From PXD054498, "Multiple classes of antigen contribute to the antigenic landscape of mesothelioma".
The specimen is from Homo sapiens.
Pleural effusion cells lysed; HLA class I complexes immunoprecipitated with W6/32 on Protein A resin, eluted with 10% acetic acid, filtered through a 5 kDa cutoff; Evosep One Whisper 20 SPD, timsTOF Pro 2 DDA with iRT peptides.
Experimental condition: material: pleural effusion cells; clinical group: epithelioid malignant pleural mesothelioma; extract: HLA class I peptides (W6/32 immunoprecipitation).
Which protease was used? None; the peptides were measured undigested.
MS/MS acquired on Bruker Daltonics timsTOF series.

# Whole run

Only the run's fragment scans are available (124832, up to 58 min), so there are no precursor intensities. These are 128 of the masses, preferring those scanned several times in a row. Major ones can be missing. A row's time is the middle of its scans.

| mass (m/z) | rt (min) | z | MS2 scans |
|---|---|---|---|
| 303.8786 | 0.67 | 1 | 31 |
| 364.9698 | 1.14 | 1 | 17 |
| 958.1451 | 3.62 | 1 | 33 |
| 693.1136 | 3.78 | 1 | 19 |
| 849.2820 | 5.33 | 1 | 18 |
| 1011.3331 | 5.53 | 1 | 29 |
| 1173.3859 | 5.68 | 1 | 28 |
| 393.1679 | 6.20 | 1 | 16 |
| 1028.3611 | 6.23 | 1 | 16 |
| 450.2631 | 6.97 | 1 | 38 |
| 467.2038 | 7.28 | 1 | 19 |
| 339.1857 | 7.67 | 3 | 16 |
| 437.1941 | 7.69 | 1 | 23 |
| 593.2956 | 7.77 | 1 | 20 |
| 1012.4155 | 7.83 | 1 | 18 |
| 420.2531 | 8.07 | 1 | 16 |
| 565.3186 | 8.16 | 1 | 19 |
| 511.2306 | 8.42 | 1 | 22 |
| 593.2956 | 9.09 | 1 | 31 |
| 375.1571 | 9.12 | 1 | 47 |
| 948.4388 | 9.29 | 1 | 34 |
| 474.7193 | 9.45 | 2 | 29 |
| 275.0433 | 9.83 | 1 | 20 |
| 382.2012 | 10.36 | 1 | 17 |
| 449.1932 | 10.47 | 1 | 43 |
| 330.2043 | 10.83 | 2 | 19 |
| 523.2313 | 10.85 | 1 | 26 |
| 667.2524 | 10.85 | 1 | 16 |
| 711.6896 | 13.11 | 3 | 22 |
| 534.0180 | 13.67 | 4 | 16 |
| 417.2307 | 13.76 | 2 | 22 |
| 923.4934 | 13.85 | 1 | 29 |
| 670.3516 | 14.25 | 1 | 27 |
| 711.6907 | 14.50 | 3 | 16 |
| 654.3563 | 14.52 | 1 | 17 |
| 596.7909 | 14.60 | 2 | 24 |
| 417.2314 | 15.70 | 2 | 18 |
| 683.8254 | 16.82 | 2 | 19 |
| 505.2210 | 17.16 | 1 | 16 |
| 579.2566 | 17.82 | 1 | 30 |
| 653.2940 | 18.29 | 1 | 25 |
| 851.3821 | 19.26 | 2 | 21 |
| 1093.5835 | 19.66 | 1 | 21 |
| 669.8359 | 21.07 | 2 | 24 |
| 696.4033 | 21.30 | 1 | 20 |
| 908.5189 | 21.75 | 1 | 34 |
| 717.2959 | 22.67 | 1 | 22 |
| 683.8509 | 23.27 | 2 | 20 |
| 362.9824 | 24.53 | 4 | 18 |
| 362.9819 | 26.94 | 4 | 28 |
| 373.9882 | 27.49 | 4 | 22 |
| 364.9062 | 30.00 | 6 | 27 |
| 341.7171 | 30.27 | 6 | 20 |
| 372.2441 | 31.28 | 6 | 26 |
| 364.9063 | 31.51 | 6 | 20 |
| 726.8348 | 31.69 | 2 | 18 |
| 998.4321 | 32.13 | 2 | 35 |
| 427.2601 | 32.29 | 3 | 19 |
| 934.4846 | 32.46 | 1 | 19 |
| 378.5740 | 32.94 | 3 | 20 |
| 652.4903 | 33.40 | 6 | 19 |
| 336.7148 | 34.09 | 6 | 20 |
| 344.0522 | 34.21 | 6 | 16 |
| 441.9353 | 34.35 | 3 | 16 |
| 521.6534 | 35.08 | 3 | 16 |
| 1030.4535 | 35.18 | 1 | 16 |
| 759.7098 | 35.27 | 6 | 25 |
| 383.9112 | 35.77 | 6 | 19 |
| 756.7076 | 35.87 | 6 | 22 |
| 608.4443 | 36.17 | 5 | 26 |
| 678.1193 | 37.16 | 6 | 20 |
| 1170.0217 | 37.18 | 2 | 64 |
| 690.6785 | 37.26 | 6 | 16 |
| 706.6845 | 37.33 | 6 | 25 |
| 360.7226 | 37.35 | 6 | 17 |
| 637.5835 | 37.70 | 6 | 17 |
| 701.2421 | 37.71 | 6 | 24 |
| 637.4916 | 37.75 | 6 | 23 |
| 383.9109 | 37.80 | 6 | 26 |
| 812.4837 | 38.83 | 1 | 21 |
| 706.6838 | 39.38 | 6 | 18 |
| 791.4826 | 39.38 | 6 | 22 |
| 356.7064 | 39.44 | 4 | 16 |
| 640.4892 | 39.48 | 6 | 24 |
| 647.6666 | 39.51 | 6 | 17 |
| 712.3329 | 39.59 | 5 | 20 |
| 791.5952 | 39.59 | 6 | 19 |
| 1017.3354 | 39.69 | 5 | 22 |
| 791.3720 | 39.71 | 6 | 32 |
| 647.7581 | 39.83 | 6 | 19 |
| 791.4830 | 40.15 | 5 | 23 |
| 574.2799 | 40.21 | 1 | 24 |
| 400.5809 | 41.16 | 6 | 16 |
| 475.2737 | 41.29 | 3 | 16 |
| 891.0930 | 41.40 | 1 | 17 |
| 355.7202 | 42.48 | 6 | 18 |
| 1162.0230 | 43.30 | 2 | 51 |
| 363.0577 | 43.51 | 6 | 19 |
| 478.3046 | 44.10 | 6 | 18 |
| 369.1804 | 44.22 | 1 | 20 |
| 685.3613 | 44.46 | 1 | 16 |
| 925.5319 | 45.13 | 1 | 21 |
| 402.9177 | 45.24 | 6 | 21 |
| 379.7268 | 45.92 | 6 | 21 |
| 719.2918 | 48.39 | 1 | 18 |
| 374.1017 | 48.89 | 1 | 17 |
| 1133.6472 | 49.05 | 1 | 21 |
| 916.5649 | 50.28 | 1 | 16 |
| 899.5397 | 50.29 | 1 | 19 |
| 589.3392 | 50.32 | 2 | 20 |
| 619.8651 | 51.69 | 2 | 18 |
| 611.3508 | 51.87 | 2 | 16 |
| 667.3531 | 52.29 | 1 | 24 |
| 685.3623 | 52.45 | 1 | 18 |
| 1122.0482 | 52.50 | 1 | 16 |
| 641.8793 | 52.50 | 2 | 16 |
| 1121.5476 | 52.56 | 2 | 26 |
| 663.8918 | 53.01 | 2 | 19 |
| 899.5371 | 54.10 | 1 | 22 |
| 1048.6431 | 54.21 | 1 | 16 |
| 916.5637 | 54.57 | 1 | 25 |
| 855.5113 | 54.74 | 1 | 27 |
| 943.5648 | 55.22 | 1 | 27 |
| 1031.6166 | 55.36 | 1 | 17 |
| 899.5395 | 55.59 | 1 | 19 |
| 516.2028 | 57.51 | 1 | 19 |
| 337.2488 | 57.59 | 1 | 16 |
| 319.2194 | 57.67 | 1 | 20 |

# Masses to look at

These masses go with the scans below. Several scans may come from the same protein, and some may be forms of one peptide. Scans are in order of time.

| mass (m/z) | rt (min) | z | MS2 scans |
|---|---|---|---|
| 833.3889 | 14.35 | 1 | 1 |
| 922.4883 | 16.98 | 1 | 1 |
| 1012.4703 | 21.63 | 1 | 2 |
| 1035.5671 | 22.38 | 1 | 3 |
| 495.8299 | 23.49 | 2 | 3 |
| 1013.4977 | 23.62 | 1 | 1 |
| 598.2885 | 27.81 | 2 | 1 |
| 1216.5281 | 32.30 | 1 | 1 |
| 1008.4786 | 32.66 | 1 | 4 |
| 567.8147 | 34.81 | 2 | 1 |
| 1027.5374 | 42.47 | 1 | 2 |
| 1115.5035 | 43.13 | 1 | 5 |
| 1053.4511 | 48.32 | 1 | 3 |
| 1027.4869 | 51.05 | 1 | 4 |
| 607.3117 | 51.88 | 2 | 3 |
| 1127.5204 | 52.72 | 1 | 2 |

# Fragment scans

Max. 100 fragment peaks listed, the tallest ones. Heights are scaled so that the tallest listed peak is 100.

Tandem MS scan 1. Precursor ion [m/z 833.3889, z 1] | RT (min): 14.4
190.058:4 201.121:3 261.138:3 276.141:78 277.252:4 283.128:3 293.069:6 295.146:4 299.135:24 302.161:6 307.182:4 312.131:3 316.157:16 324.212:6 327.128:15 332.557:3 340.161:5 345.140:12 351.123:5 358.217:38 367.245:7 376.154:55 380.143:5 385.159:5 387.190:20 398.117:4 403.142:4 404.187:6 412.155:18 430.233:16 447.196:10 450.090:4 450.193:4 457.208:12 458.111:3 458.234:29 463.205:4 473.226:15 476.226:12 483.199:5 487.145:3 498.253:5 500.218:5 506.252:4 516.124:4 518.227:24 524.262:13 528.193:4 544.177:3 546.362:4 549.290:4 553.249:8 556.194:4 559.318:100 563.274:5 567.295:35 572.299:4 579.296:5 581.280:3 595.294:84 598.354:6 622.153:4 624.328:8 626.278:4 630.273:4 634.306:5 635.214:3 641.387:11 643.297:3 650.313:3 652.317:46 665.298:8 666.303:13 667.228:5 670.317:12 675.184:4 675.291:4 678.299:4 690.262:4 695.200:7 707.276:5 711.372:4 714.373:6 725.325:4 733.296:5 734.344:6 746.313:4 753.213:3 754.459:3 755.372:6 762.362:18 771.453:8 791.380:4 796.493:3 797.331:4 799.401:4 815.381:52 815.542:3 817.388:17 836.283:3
Rank 1: APFAAHGY (0.99)
Identified fragments: 376.154 is y3 +HGY; 447.196 is y4 +A; 518.227 is y5 +A; 665.298 is y6 +F; 762.362 is y7 +P; 316.157 is b3 +APF; 387.190 is b4 +A; 458.234 is b5 +A; 595.294 is b6 +H; 652.317 is b7 +G; 634.306 is b7-H2O; 430.233 is a5; 567.295 is a6; 815.381 is precursor-H2O; 524.262 is int(PFAAH); 581.280 is int(PFAAHG)

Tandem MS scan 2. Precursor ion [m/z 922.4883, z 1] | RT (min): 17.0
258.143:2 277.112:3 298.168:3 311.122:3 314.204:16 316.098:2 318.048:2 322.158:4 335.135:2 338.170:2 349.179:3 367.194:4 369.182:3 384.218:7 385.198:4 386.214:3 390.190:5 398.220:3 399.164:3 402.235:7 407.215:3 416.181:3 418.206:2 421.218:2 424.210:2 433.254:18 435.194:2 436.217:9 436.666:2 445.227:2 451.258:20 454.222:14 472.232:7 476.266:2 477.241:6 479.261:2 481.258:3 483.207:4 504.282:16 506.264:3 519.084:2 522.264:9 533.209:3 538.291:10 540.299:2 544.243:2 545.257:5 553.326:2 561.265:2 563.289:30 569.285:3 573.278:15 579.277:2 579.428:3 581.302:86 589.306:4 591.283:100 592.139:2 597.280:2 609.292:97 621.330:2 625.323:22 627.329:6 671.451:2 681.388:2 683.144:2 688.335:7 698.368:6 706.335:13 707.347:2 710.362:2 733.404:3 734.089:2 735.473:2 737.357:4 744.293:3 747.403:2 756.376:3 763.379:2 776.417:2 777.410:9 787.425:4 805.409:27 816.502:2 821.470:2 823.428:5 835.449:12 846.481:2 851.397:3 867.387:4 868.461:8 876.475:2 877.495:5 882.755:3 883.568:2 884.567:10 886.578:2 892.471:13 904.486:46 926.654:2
Rank 1: SPLSSHPVV (0.99)
Identified fragments: 314.204 is y3 +PVV; 451.258 is y4 +H; 538.291 is y5 +S; 625.323 is y6 +S; 835.449 is y8 +PL; 298.168 is b3 +SPL; 385.198 is b4 +S; 472.232 is b5 +S; 609.292 is b6 +H; 706.335 is b7 +P; 805.409 is b8 +V; 433.254 is y4-H2O; 367.194 is b4-H2O; 454.222 is b5-H2O; 591.283 is b6-H2O; 688.335 is b7-H2O; 581.302 is a6; 777.410 is a8; 904.486 is precursor-H2O; 421.218 is int(SHPV); 522.264 is int(PLSSH); 707.347 is b7 13C

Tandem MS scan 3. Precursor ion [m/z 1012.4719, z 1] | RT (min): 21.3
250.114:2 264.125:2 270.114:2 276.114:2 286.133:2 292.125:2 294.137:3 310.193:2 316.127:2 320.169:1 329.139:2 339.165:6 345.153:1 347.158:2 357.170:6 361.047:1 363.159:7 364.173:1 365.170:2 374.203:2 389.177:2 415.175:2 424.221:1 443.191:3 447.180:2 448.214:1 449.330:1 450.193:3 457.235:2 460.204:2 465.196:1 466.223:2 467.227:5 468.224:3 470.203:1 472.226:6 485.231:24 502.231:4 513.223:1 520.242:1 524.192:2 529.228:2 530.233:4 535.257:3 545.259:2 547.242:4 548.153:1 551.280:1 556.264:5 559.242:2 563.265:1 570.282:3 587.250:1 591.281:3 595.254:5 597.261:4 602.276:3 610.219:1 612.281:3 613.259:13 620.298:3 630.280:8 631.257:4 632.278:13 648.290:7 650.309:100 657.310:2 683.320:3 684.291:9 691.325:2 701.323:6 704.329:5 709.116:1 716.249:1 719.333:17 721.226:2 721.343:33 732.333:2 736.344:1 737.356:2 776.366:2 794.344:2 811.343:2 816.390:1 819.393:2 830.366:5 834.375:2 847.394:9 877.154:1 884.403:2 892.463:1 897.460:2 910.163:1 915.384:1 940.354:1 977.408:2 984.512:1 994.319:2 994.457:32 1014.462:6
Rank 1: QYAPSTAQF (0.99)
Identified fragments: 294.137 is y2 +QF; 365.170 is y3 +A; 466.223 is y4 +T; 650.309 is y6 +PS; 721.343 is y7 +A; 884.403 is y8 +Y; 292.125 is b2 +QY; 363.159 is b3 +A; 460.204 is b4 +P; 547.242 is b5 +S; 648.290 is b6 +T; 719.333 is b7 +A; 847.394 is b8 +Q; 448.214 is y4-H2O; 535.257 is y5-H2O; 632.278 is y6-H2O; 704.329 is y7-NH3; 443.191 is b4-NH3; 529.228 is b5-H2O; 530.233 is b5-NH3; 630.280 is b6-H2O; 631.257 is b6-NH3; 701.323 is b7-H2O; 830.366 is b8-NH3; 264.125 is a2; 620.298 is a6; 691.325 is a7; 819.393 is a8; 994.457 is precursor-H2O; 286.133 is int(PST); 357.170 is int(APST); 485.231 is int(PSTAQ)

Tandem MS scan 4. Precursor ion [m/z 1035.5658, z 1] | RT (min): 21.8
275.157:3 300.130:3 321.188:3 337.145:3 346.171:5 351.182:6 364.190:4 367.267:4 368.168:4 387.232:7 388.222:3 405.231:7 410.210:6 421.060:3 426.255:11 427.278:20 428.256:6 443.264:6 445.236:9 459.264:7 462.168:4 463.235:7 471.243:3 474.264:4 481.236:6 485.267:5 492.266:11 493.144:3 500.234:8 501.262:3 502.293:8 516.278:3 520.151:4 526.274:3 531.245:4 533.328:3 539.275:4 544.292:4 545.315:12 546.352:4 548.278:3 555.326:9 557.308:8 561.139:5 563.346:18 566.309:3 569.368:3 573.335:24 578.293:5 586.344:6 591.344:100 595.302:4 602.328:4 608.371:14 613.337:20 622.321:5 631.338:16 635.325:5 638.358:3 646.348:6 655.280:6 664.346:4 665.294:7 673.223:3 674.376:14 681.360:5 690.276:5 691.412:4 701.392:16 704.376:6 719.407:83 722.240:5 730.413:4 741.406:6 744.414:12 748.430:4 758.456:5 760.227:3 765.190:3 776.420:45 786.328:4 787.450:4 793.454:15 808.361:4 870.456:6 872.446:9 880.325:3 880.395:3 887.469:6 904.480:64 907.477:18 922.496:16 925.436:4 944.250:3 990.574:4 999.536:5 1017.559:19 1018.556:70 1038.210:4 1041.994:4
Rank 1: KYLSVQGQL (0.99)
Identified fragments: 445.236 is y4; 631.338 is y6 +SV; 744.414 is y7 +L; 907.477 is y8 +Y; 591.344 is b5; 719.407 is b6 +Q; 776.420 is b7 +G; 904.480 is b8 +Q; 474.264 is b4-H2O; 573.335 is b5-H2O; 701.392 is b6-H2O; 563.346 is a5; 691.412 is a6; 748.430 is a7; 1017.559 is precursor-H2O; 1018.556 is precursor-NH3

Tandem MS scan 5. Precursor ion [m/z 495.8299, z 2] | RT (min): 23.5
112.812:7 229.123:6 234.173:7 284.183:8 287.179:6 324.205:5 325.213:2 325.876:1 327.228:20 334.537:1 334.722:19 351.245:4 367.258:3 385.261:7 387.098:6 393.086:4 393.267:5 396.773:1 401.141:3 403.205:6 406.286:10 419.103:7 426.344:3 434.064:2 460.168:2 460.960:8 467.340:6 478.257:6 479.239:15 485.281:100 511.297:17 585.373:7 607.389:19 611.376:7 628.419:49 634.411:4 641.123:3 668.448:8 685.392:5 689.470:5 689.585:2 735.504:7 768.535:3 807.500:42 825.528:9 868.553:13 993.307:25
Rank 1: unknown

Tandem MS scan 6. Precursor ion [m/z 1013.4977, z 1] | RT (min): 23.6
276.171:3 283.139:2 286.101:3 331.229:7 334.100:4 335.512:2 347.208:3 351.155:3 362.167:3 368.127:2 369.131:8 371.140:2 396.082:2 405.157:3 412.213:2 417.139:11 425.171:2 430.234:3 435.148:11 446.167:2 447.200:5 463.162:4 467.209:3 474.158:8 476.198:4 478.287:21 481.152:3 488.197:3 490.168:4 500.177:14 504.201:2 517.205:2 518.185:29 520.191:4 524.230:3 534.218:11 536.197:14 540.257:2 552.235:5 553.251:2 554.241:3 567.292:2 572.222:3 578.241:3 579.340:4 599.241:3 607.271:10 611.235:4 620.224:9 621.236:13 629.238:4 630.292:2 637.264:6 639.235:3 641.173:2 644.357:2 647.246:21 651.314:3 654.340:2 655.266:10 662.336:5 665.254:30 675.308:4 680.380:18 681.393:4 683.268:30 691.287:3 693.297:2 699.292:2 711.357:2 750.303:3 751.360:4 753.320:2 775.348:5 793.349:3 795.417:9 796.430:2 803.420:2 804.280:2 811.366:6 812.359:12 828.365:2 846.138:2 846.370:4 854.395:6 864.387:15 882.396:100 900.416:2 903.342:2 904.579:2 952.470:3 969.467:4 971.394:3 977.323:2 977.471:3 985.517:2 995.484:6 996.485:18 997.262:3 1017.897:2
Rank 1: MSDTTFKAL (0.99)
Identified fragments: 331.229 is y3 +KAL; 478.287 is y4 +F; 579.340 is y5 +T; 680.380 is y6 +T; 795.417 is y7 +D; 334.100 is b3 +MSD; 435.148 is b4 +T; 536.197 is b5 +T; 683.268 is b6 +F; 811.366 is b7 +K; 882.396 is b8 +A; 417.139 is b4-H2O; 518.185 is b5-H2O; 665.254 is b6-H2O; 793.349 is b7-H2O; 864.387 is b8-H2O; 655.266 is a6; 854.395 is a8; 995.484 is precursor-H2O; 996.485 is precursor-NH3; 276.171 is int(FK); 347.208 is int(FKA); 405.157 is int(SDTT); 681.393 is y6 13C; 796.430 is y7 13C

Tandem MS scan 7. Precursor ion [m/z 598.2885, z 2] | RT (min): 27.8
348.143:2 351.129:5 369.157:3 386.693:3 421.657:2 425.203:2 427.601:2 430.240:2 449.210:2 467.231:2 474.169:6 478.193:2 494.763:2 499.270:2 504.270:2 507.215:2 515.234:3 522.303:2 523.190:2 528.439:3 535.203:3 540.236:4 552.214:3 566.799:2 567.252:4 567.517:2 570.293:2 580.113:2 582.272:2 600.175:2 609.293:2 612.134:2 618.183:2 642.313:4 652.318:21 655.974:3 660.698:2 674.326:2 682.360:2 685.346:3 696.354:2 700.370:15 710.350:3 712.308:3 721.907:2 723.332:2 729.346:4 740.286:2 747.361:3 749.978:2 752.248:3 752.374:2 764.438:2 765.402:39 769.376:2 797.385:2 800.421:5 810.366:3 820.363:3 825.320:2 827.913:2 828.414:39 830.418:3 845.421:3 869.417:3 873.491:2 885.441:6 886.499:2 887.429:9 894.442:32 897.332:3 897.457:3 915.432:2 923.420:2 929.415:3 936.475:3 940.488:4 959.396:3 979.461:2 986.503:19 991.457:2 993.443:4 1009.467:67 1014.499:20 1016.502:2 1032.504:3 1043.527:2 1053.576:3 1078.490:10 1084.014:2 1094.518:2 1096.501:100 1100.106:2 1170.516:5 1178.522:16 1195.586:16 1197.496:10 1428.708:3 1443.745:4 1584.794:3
Rank 1: VSDELRQWY (0.99)
Identified fragments: 652.318 is y4; 765.402 is y5 +L; 894.442 is y6 +E; 1009.467 is y7 +D; 1096.501 is y8 +S; 828.414 is b7; 1014.499 is b8 +W; 991.457 is y7-H2O; 1078.490 is y8-H2O; 540.236 is y8-NH3++; 800.421 is a7; 986.503 is a8

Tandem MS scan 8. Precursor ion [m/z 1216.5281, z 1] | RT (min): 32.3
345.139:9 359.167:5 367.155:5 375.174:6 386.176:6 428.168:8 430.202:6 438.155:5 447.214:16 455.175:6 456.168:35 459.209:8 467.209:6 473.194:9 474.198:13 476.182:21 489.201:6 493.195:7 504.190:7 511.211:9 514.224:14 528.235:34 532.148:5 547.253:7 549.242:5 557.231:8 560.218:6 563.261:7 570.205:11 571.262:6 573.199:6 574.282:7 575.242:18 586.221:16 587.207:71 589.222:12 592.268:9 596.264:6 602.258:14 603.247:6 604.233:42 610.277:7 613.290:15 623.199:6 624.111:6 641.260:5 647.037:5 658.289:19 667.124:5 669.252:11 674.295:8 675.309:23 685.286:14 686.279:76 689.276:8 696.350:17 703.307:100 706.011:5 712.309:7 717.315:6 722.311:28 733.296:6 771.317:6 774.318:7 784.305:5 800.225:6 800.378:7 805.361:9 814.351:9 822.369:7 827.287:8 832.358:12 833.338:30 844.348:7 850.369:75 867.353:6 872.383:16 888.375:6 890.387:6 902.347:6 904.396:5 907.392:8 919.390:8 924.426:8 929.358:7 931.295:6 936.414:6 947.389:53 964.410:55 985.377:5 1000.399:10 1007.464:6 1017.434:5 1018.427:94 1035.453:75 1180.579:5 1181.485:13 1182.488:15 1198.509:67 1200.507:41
Rank 1: QTDQMVFNAY (0.99)
Identified fragments: 367.155 is y3 +NAY; 514.224 is y4 +F; 613.290 is y5 +V; 872.383 is y7 +QM; 345.139 is b3 +QTD; 473.194 is b4 +Q; 604.233 is b5 +M; 703.307 is b6 +V; 850.369 is b7 +F; 964.410 is b8 +N; 1035.453 is b9 +A; 596.264 is y5-NH3; 586.221 is b5-H2O; 587.207 is b5-NH3; 685.286 is b6-H2O; 686.279 is b6-NH3; 832.358 is b7-H2O; 833.338 is b7-NH3; 947.389 is b8-NH3; 1017.434 is b9-H2O; 1018.427 is b9-NH3; 675.309 is a6; 822.369 is a7; 936.414 is a8; 1007.464 is a9; 1198.509 is precursor-H2O; 359.167 is int(QMV); 474.198 is int(DQMV); 476.182 is int(TDQM)

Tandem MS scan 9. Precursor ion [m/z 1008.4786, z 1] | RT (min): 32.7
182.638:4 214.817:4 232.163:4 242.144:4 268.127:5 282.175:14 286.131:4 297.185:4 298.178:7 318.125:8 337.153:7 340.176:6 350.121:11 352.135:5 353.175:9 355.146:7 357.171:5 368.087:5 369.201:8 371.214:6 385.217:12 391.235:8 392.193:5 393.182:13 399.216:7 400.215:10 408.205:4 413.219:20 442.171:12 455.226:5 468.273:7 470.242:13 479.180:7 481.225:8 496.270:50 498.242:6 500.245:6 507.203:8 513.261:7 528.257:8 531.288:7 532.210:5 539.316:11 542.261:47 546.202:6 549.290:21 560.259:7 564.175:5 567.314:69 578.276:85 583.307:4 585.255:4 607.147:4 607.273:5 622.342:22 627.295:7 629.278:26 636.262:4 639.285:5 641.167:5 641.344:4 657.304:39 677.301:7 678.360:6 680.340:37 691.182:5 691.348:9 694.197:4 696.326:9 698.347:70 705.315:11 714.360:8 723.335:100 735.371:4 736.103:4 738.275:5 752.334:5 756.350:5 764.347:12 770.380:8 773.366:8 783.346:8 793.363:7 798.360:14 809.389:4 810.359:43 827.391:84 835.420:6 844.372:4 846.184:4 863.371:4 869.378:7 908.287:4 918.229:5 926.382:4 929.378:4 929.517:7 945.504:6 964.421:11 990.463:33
Rank 1: PTSPLAMEY (0.90)
Identified fragments: 442.171 is y3 +MEY; 723.335 is y6 +PLA; 810.359 is y7 +S; 286.131 is b3 +PTS; 496.270 is b5 +PL; 567.314 is b6 +A; 698.347 is b7 +M; 827.391 is b8 +E; 705.315 is y6-H2O; 549.290 is b6-H2O; 680.340 is b7-H2O; 809.389 is b8-H2O; 468.273 is a5; 539.316 is a6; 990.463 is precursor-H2O; 282.175 is int(PLA); 298.178 is int(SPL); 399.216 is int(TSPL); 413.219 is int(PLAM); 542.261 is int(PLAME)
Probably co-isolated: TTDIPLEGY, 1+, precursor 1008.48. Ions: 318.125 is b3; 481.225 is y4; 528.257 is b5; 578.276 is y5; 641.344 is b6; 770.380 is b7

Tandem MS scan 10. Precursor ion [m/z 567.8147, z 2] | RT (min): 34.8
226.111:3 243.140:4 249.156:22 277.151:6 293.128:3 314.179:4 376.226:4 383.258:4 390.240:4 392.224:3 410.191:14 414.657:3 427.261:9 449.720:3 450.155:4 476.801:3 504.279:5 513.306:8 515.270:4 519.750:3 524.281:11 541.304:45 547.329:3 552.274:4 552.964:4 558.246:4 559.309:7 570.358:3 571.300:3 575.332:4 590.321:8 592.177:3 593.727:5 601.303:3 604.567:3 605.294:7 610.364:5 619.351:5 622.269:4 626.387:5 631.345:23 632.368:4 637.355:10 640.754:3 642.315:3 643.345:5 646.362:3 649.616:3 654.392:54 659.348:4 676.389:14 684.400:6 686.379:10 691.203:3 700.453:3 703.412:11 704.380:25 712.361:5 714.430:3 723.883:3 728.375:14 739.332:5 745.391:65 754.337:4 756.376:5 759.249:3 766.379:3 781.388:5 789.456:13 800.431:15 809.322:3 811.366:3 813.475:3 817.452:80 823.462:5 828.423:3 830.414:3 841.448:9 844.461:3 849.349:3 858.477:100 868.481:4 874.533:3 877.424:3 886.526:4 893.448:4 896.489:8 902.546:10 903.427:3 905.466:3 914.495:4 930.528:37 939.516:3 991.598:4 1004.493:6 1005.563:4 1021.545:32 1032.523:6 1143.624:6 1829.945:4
Rank 1: LYINKANIW (0.99)
Identified fragments: 631.345 is y5; 745.391 is y6 +N; 858.477 is y7 +I; 1021.545 is y8 +Y; 277.151 is b2 +LY; 390.240 is b3 +I; 504.279 is b4 +N; 632.368 is b5 +K; 703.412 is b6 +A; 817.452 is b7 +N; 930.528 is b8 +I; 728.375 is y6-NH3; 841.448 is y7-NH3; 1004.493 is y8-NH3; 686.379 is b6-NH3; 800.431 is b7-NH3; 249.156 is a2; 789.456 is a7; 902.546 is a8; 559.309 is precursor-NH3++; 243.140 is int(NK); 314.179 is int(NKA); 427.261 is int(INKA)

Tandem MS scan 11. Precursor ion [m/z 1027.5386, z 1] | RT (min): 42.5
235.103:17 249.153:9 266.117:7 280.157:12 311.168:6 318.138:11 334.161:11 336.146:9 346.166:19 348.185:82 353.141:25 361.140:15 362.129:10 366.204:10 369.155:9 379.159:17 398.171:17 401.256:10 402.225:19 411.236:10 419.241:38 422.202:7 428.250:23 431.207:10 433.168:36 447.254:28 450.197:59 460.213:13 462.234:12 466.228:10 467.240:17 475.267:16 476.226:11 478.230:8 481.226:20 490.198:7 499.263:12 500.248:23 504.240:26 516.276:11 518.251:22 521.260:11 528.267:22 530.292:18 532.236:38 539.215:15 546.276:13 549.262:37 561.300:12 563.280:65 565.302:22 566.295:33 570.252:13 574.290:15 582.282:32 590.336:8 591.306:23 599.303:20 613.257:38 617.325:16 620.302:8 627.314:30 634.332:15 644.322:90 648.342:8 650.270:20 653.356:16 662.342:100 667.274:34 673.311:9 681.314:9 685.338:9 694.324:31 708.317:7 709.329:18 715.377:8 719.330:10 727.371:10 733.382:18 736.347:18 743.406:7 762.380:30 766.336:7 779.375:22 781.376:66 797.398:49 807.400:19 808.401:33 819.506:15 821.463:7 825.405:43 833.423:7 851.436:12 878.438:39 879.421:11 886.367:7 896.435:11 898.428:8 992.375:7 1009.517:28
Rank 1: AYLVNTYAL (0.99)
Identified fragments: 366.204 is y3 +YAL; 467.240 is y4 +T; 235.103 is b2 +AY; 348.185 is b3 +L; 447.254 is b4 +V; 561.300 is b5 +N; 662.342 is b6 +T; 825.405 is b7 +Y; 896.435 is b8 +A; 563.280 is y5-H2O; 644.322 is b6-H2O; 807.400 is b7-H2O; 808.401 is b7-NH3; 878.438 is b8-H2O; 879.421 is b8-NH3; 797.398 is a7; 1009.517 is precursor-H2O; 318.138 is int(TYA-H2O); 336.146 is int(TYA); 361.140 is int(NTY-H2O); 379.159 is int(NTY); 428.250 is int(LVNT); 450.197 is int(NTYA); 478.230 is int(VNTY)

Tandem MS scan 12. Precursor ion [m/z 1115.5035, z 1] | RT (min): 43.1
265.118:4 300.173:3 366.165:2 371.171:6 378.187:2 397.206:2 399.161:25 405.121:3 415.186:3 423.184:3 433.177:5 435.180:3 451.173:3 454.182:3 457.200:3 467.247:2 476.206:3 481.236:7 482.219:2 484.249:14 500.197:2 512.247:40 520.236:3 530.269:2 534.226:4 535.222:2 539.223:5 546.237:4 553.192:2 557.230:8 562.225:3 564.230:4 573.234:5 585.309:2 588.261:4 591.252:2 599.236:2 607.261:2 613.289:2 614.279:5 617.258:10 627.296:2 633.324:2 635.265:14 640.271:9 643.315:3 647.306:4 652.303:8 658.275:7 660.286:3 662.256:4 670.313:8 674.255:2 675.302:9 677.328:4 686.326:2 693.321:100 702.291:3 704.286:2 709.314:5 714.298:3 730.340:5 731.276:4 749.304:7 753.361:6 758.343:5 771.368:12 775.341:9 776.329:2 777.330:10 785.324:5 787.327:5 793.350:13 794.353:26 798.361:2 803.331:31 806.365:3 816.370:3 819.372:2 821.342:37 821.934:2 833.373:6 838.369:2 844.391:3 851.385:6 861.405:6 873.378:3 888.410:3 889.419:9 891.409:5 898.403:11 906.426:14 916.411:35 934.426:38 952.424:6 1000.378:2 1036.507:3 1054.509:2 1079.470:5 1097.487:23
Rank 1: YTGTPDWLY (0.99)
Identified fragments: 481.236 is y3 +WLY; 693.321 is y5 +PD; 794.353 is y6 +T; 851.385 is y7 +G; 952.424 is y8 +T; 265.118 is b2 +YT; 423.184 is b4 +GT; 520.236 is b5 +P; 635.265 is b6 +D; 821.342 is b7 +W; 934.426 is b8 +L; 675.302 is y5-H2O; 833.373 is y7-H2O; 617.258 is b6-H2O; 803.331 is b7-H2O; 916.411 is b8-H2O; 607.261 is a6; 793.350 is a7; 906.426 is a8; 1097.487 is precursor-H2O; 300.173 is int(WL); 399.161 is int(PDW); 512.247 is int(PDWL)

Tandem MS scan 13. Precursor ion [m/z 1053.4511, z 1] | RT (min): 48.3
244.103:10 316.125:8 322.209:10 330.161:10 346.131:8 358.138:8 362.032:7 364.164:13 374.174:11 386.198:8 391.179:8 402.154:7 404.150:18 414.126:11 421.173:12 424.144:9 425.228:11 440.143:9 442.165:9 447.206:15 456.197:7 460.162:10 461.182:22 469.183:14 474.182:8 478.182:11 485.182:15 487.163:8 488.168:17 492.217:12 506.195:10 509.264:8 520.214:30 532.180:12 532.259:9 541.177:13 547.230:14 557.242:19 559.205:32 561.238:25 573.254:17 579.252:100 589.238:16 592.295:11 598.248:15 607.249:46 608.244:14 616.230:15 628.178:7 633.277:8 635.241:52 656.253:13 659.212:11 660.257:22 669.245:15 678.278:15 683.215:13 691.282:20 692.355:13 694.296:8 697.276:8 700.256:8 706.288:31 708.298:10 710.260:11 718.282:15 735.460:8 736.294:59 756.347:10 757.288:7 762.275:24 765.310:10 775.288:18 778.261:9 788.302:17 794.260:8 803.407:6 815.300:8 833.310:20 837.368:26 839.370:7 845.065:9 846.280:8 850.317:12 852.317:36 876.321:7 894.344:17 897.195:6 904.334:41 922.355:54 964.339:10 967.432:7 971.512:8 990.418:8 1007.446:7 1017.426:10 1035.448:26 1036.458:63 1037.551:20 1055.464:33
Rank 1: TDFGWEDAL (0.99)
Identified fragments: 447.206 is y4; 633.277 is y5 +W; 837.368 is y7 +FG; 421.173 is b4; 607.249 is b5 +W; 736.294 is b6 +E; 922.355 is b8 +DA; 589.238 is b5-H2O; 718.282 is b6-H2O; 833.310 is b7-H2O; 904.334 is b8-H2O; 579.252 is a5; 708.298 is a6; 1035.448 is precursor-H2O; 391.179 is int(FGW); 506.195 is int(DFGW); 520.214 is int(FGWE); 608.244 is b5 13C

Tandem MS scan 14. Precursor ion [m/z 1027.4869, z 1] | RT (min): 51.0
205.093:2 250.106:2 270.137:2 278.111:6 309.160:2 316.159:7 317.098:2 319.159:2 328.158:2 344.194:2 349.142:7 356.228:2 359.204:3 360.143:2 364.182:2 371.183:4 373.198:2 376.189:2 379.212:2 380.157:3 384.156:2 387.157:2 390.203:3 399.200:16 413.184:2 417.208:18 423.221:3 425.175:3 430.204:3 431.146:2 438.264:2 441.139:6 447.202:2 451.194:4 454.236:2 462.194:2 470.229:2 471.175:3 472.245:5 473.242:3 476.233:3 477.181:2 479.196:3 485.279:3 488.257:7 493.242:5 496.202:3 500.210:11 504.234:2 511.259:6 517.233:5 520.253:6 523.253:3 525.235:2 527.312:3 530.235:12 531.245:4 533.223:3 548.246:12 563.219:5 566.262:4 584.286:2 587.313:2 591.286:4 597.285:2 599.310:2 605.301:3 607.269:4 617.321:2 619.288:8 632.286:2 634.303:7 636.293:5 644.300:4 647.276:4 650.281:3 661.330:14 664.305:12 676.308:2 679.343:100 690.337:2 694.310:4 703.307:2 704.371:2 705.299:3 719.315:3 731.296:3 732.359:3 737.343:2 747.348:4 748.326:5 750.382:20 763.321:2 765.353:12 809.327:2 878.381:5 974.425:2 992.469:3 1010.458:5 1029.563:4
Rank 1: NYAPAFTML (0.99)
Identified fragments: 364.182 is y3 +TML; 511.259 is y4 +F; 679.343 is y6 +PA; 750.382 is y7 +A; 278.111 is b2 +NY; 349.142 is b3 +A; 517.233 is b5 +PA; 664.305 is b6 +F; 765.353 is b7 +T; 493.242 is y4-H2O; 661.330 is y6-H2O; 732.359 is y7-H2O; 500.210 is b5-NH3; 647.276 is b6-NH3; 747.348 is b7-H2O; 748.326 is b7-NH3; 878.381 is b8-H2O; 1010.458 is precursor-NH3; 316.159 is int(PAF); 380.157 is int(FTM); 417.208 is int(PAFT); 451.194 is int(AFTM); 548.246 is int(PAFTM)

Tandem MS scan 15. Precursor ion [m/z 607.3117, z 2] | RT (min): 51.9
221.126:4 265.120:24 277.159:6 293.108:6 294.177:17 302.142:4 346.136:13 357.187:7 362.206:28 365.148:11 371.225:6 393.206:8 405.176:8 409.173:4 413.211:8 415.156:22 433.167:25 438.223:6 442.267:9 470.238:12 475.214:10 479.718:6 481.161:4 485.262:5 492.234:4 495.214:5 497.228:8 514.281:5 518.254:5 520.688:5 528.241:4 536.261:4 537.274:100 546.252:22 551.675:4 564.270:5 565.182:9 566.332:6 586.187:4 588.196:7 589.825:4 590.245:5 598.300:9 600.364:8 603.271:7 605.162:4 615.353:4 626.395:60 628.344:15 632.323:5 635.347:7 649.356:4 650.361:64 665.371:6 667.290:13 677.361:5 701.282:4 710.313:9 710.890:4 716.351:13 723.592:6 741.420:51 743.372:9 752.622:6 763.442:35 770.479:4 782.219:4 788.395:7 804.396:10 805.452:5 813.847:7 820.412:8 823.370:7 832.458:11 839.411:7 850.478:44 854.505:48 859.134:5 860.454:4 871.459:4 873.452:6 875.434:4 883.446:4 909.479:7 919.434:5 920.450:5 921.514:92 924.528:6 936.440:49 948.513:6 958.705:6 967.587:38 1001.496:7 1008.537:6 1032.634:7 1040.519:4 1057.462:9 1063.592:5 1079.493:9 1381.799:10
Rank 1: EYASLIGWKF (0.99)
Identified fragments: 294.177 is y2 +KF; 537.274 is y4 +GW; 650.361 is y5 +I; 763.442 is y6 +L; 850.478 is y7 +S; 921.514 is y8 +A; 293.108 is b2 +EY; 564.270 is b5 +ASL; 677.361 is b6 +I; 920.450 is b8 +GW; 277.159 is y2-NH3; 832.458 is y7-H2O; 346.136 is b3-H2O; 433.167 is b4-H2O; 546.252 is b5-H2O; 716.351 is b7-H2O; 265.120 is a2; 536.261 is a5; 649.356 is a6; 598.300 is precursor-H2O++; 357.187 is int(IGW); 371.225 is int(SLIG)

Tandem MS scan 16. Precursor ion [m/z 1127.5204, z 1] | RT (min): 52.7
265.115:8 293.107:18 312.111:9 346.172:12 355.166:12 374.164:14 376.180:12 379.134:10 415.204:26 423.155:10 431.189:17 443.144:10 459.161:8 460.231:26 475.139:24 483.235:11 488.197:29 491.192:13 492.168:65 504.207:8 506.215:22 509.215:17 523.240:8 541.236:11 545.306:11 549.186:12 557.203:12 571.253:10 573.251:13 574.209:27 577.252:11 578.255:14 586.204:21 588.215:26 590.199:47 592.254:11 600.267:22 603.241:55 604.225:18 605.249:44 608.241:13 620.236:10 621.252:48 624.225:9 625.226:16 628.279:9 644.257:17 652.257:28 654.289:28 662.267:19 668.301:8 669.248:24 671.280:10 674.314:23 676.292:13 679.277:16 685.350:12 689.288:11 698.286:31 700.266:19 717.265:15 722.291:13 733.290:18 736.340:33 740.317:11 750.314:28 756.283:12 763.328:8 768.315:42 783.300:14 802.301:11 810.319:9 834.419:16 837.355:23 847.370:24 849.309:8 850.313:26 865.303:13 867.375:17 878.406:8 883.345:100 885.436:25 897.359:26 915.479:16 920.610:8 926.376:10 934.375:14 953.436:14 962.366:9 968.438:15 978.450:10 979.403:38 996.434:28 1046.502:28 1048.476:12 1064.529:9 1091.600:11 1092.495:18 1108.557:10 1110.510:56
Rank 1: EYVNDFDLL (0.99)
Identified fragments: 736.340 is y6; 293.107 is b2 +EY; 506.215 is b4 +VN; 621.252 is b5 +D; 768.315 is b6 +F; 883.345 is b7 +D; 996.434 is b8 +L; 488.197 is b4-H2O; 603.241 is b5-H2O; 604.225 is b5-NH3; 750.314 is b6-H2O; 865.303 is b7-H2O; 978.450 is b8-H2O; 979.403 is b8-NH3; 265.115 is a2; 740.317 is a6; 968.438 is a8; 1110.510 is precursor-NH3; 376.180 is int(FDL); 492.168 is int(NDFD)

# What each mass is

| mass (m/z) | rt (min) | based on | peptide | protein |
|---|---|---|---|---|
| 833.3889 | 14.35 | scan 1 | APFAAHGY | PSMB2 |
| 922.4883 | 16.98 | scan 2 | SPLSSHPVV | CHMP7 |
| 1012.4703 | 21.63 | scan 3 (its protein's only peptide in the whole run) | QYAPSTAQF | ZMIZ2 (rests on one peptide) |
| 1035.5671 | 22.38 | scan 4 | KYLSVQGQL | MTCH1 |
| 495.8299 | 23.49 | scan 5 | unlabelled | - |
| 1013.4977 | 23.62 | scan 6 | MSDTTFKAL | CAPZA1 (or a close relative) |
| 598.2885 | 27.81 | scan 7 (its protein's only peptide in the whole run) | VSDELRQWY | FRMD4A (rests on one peptide) |
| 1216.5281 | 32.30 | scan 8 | QTDQMVFNAY | CHMP7 |
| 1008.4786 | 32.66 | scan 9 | PTSPLAMEY | MAFB (or a close relative) |
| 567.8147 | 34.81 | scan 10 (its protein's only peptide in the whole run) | LYINKANIW | G2E3 (rests on one peptide) |
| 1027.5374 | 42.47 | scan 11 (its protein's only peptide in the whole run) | AYLVNTYAL | MTCH2 (rests on one peptide) |
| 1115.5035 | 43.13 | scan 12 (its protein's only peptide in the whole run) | YTGTPDWLY | OSBPL2 (rests on one peptide) |
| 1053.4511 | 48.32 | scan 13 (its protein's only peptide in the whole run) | TDFGWEDAL | DUSP22 (rests on one peptide) |
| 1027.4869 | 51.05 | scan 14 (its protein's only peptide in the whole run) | NYAPAFTML | SKIC3 (rests on one peptide) |
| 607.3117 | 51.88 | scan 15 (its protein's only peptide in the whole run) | EYASLIGWKF | MYOF (rests on one peptide) |
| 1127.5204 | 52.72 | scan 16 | EYVNDFDLL | MAFB |

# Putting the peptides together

- Scans 2 and 8: 2 peptides of Charged multivesicular body protein 7 (CHMP7, Q8WUX9). These scans cover residues 170-178 and 316-325 of its 453 residues.
- Scans 9 and 16: 2 peptides of Transcription factor MafB (MAFB, Q9Y5Q3). These scans cover residues 12-27 of its 323 residues. 1 of the peptides could also come from a close relative.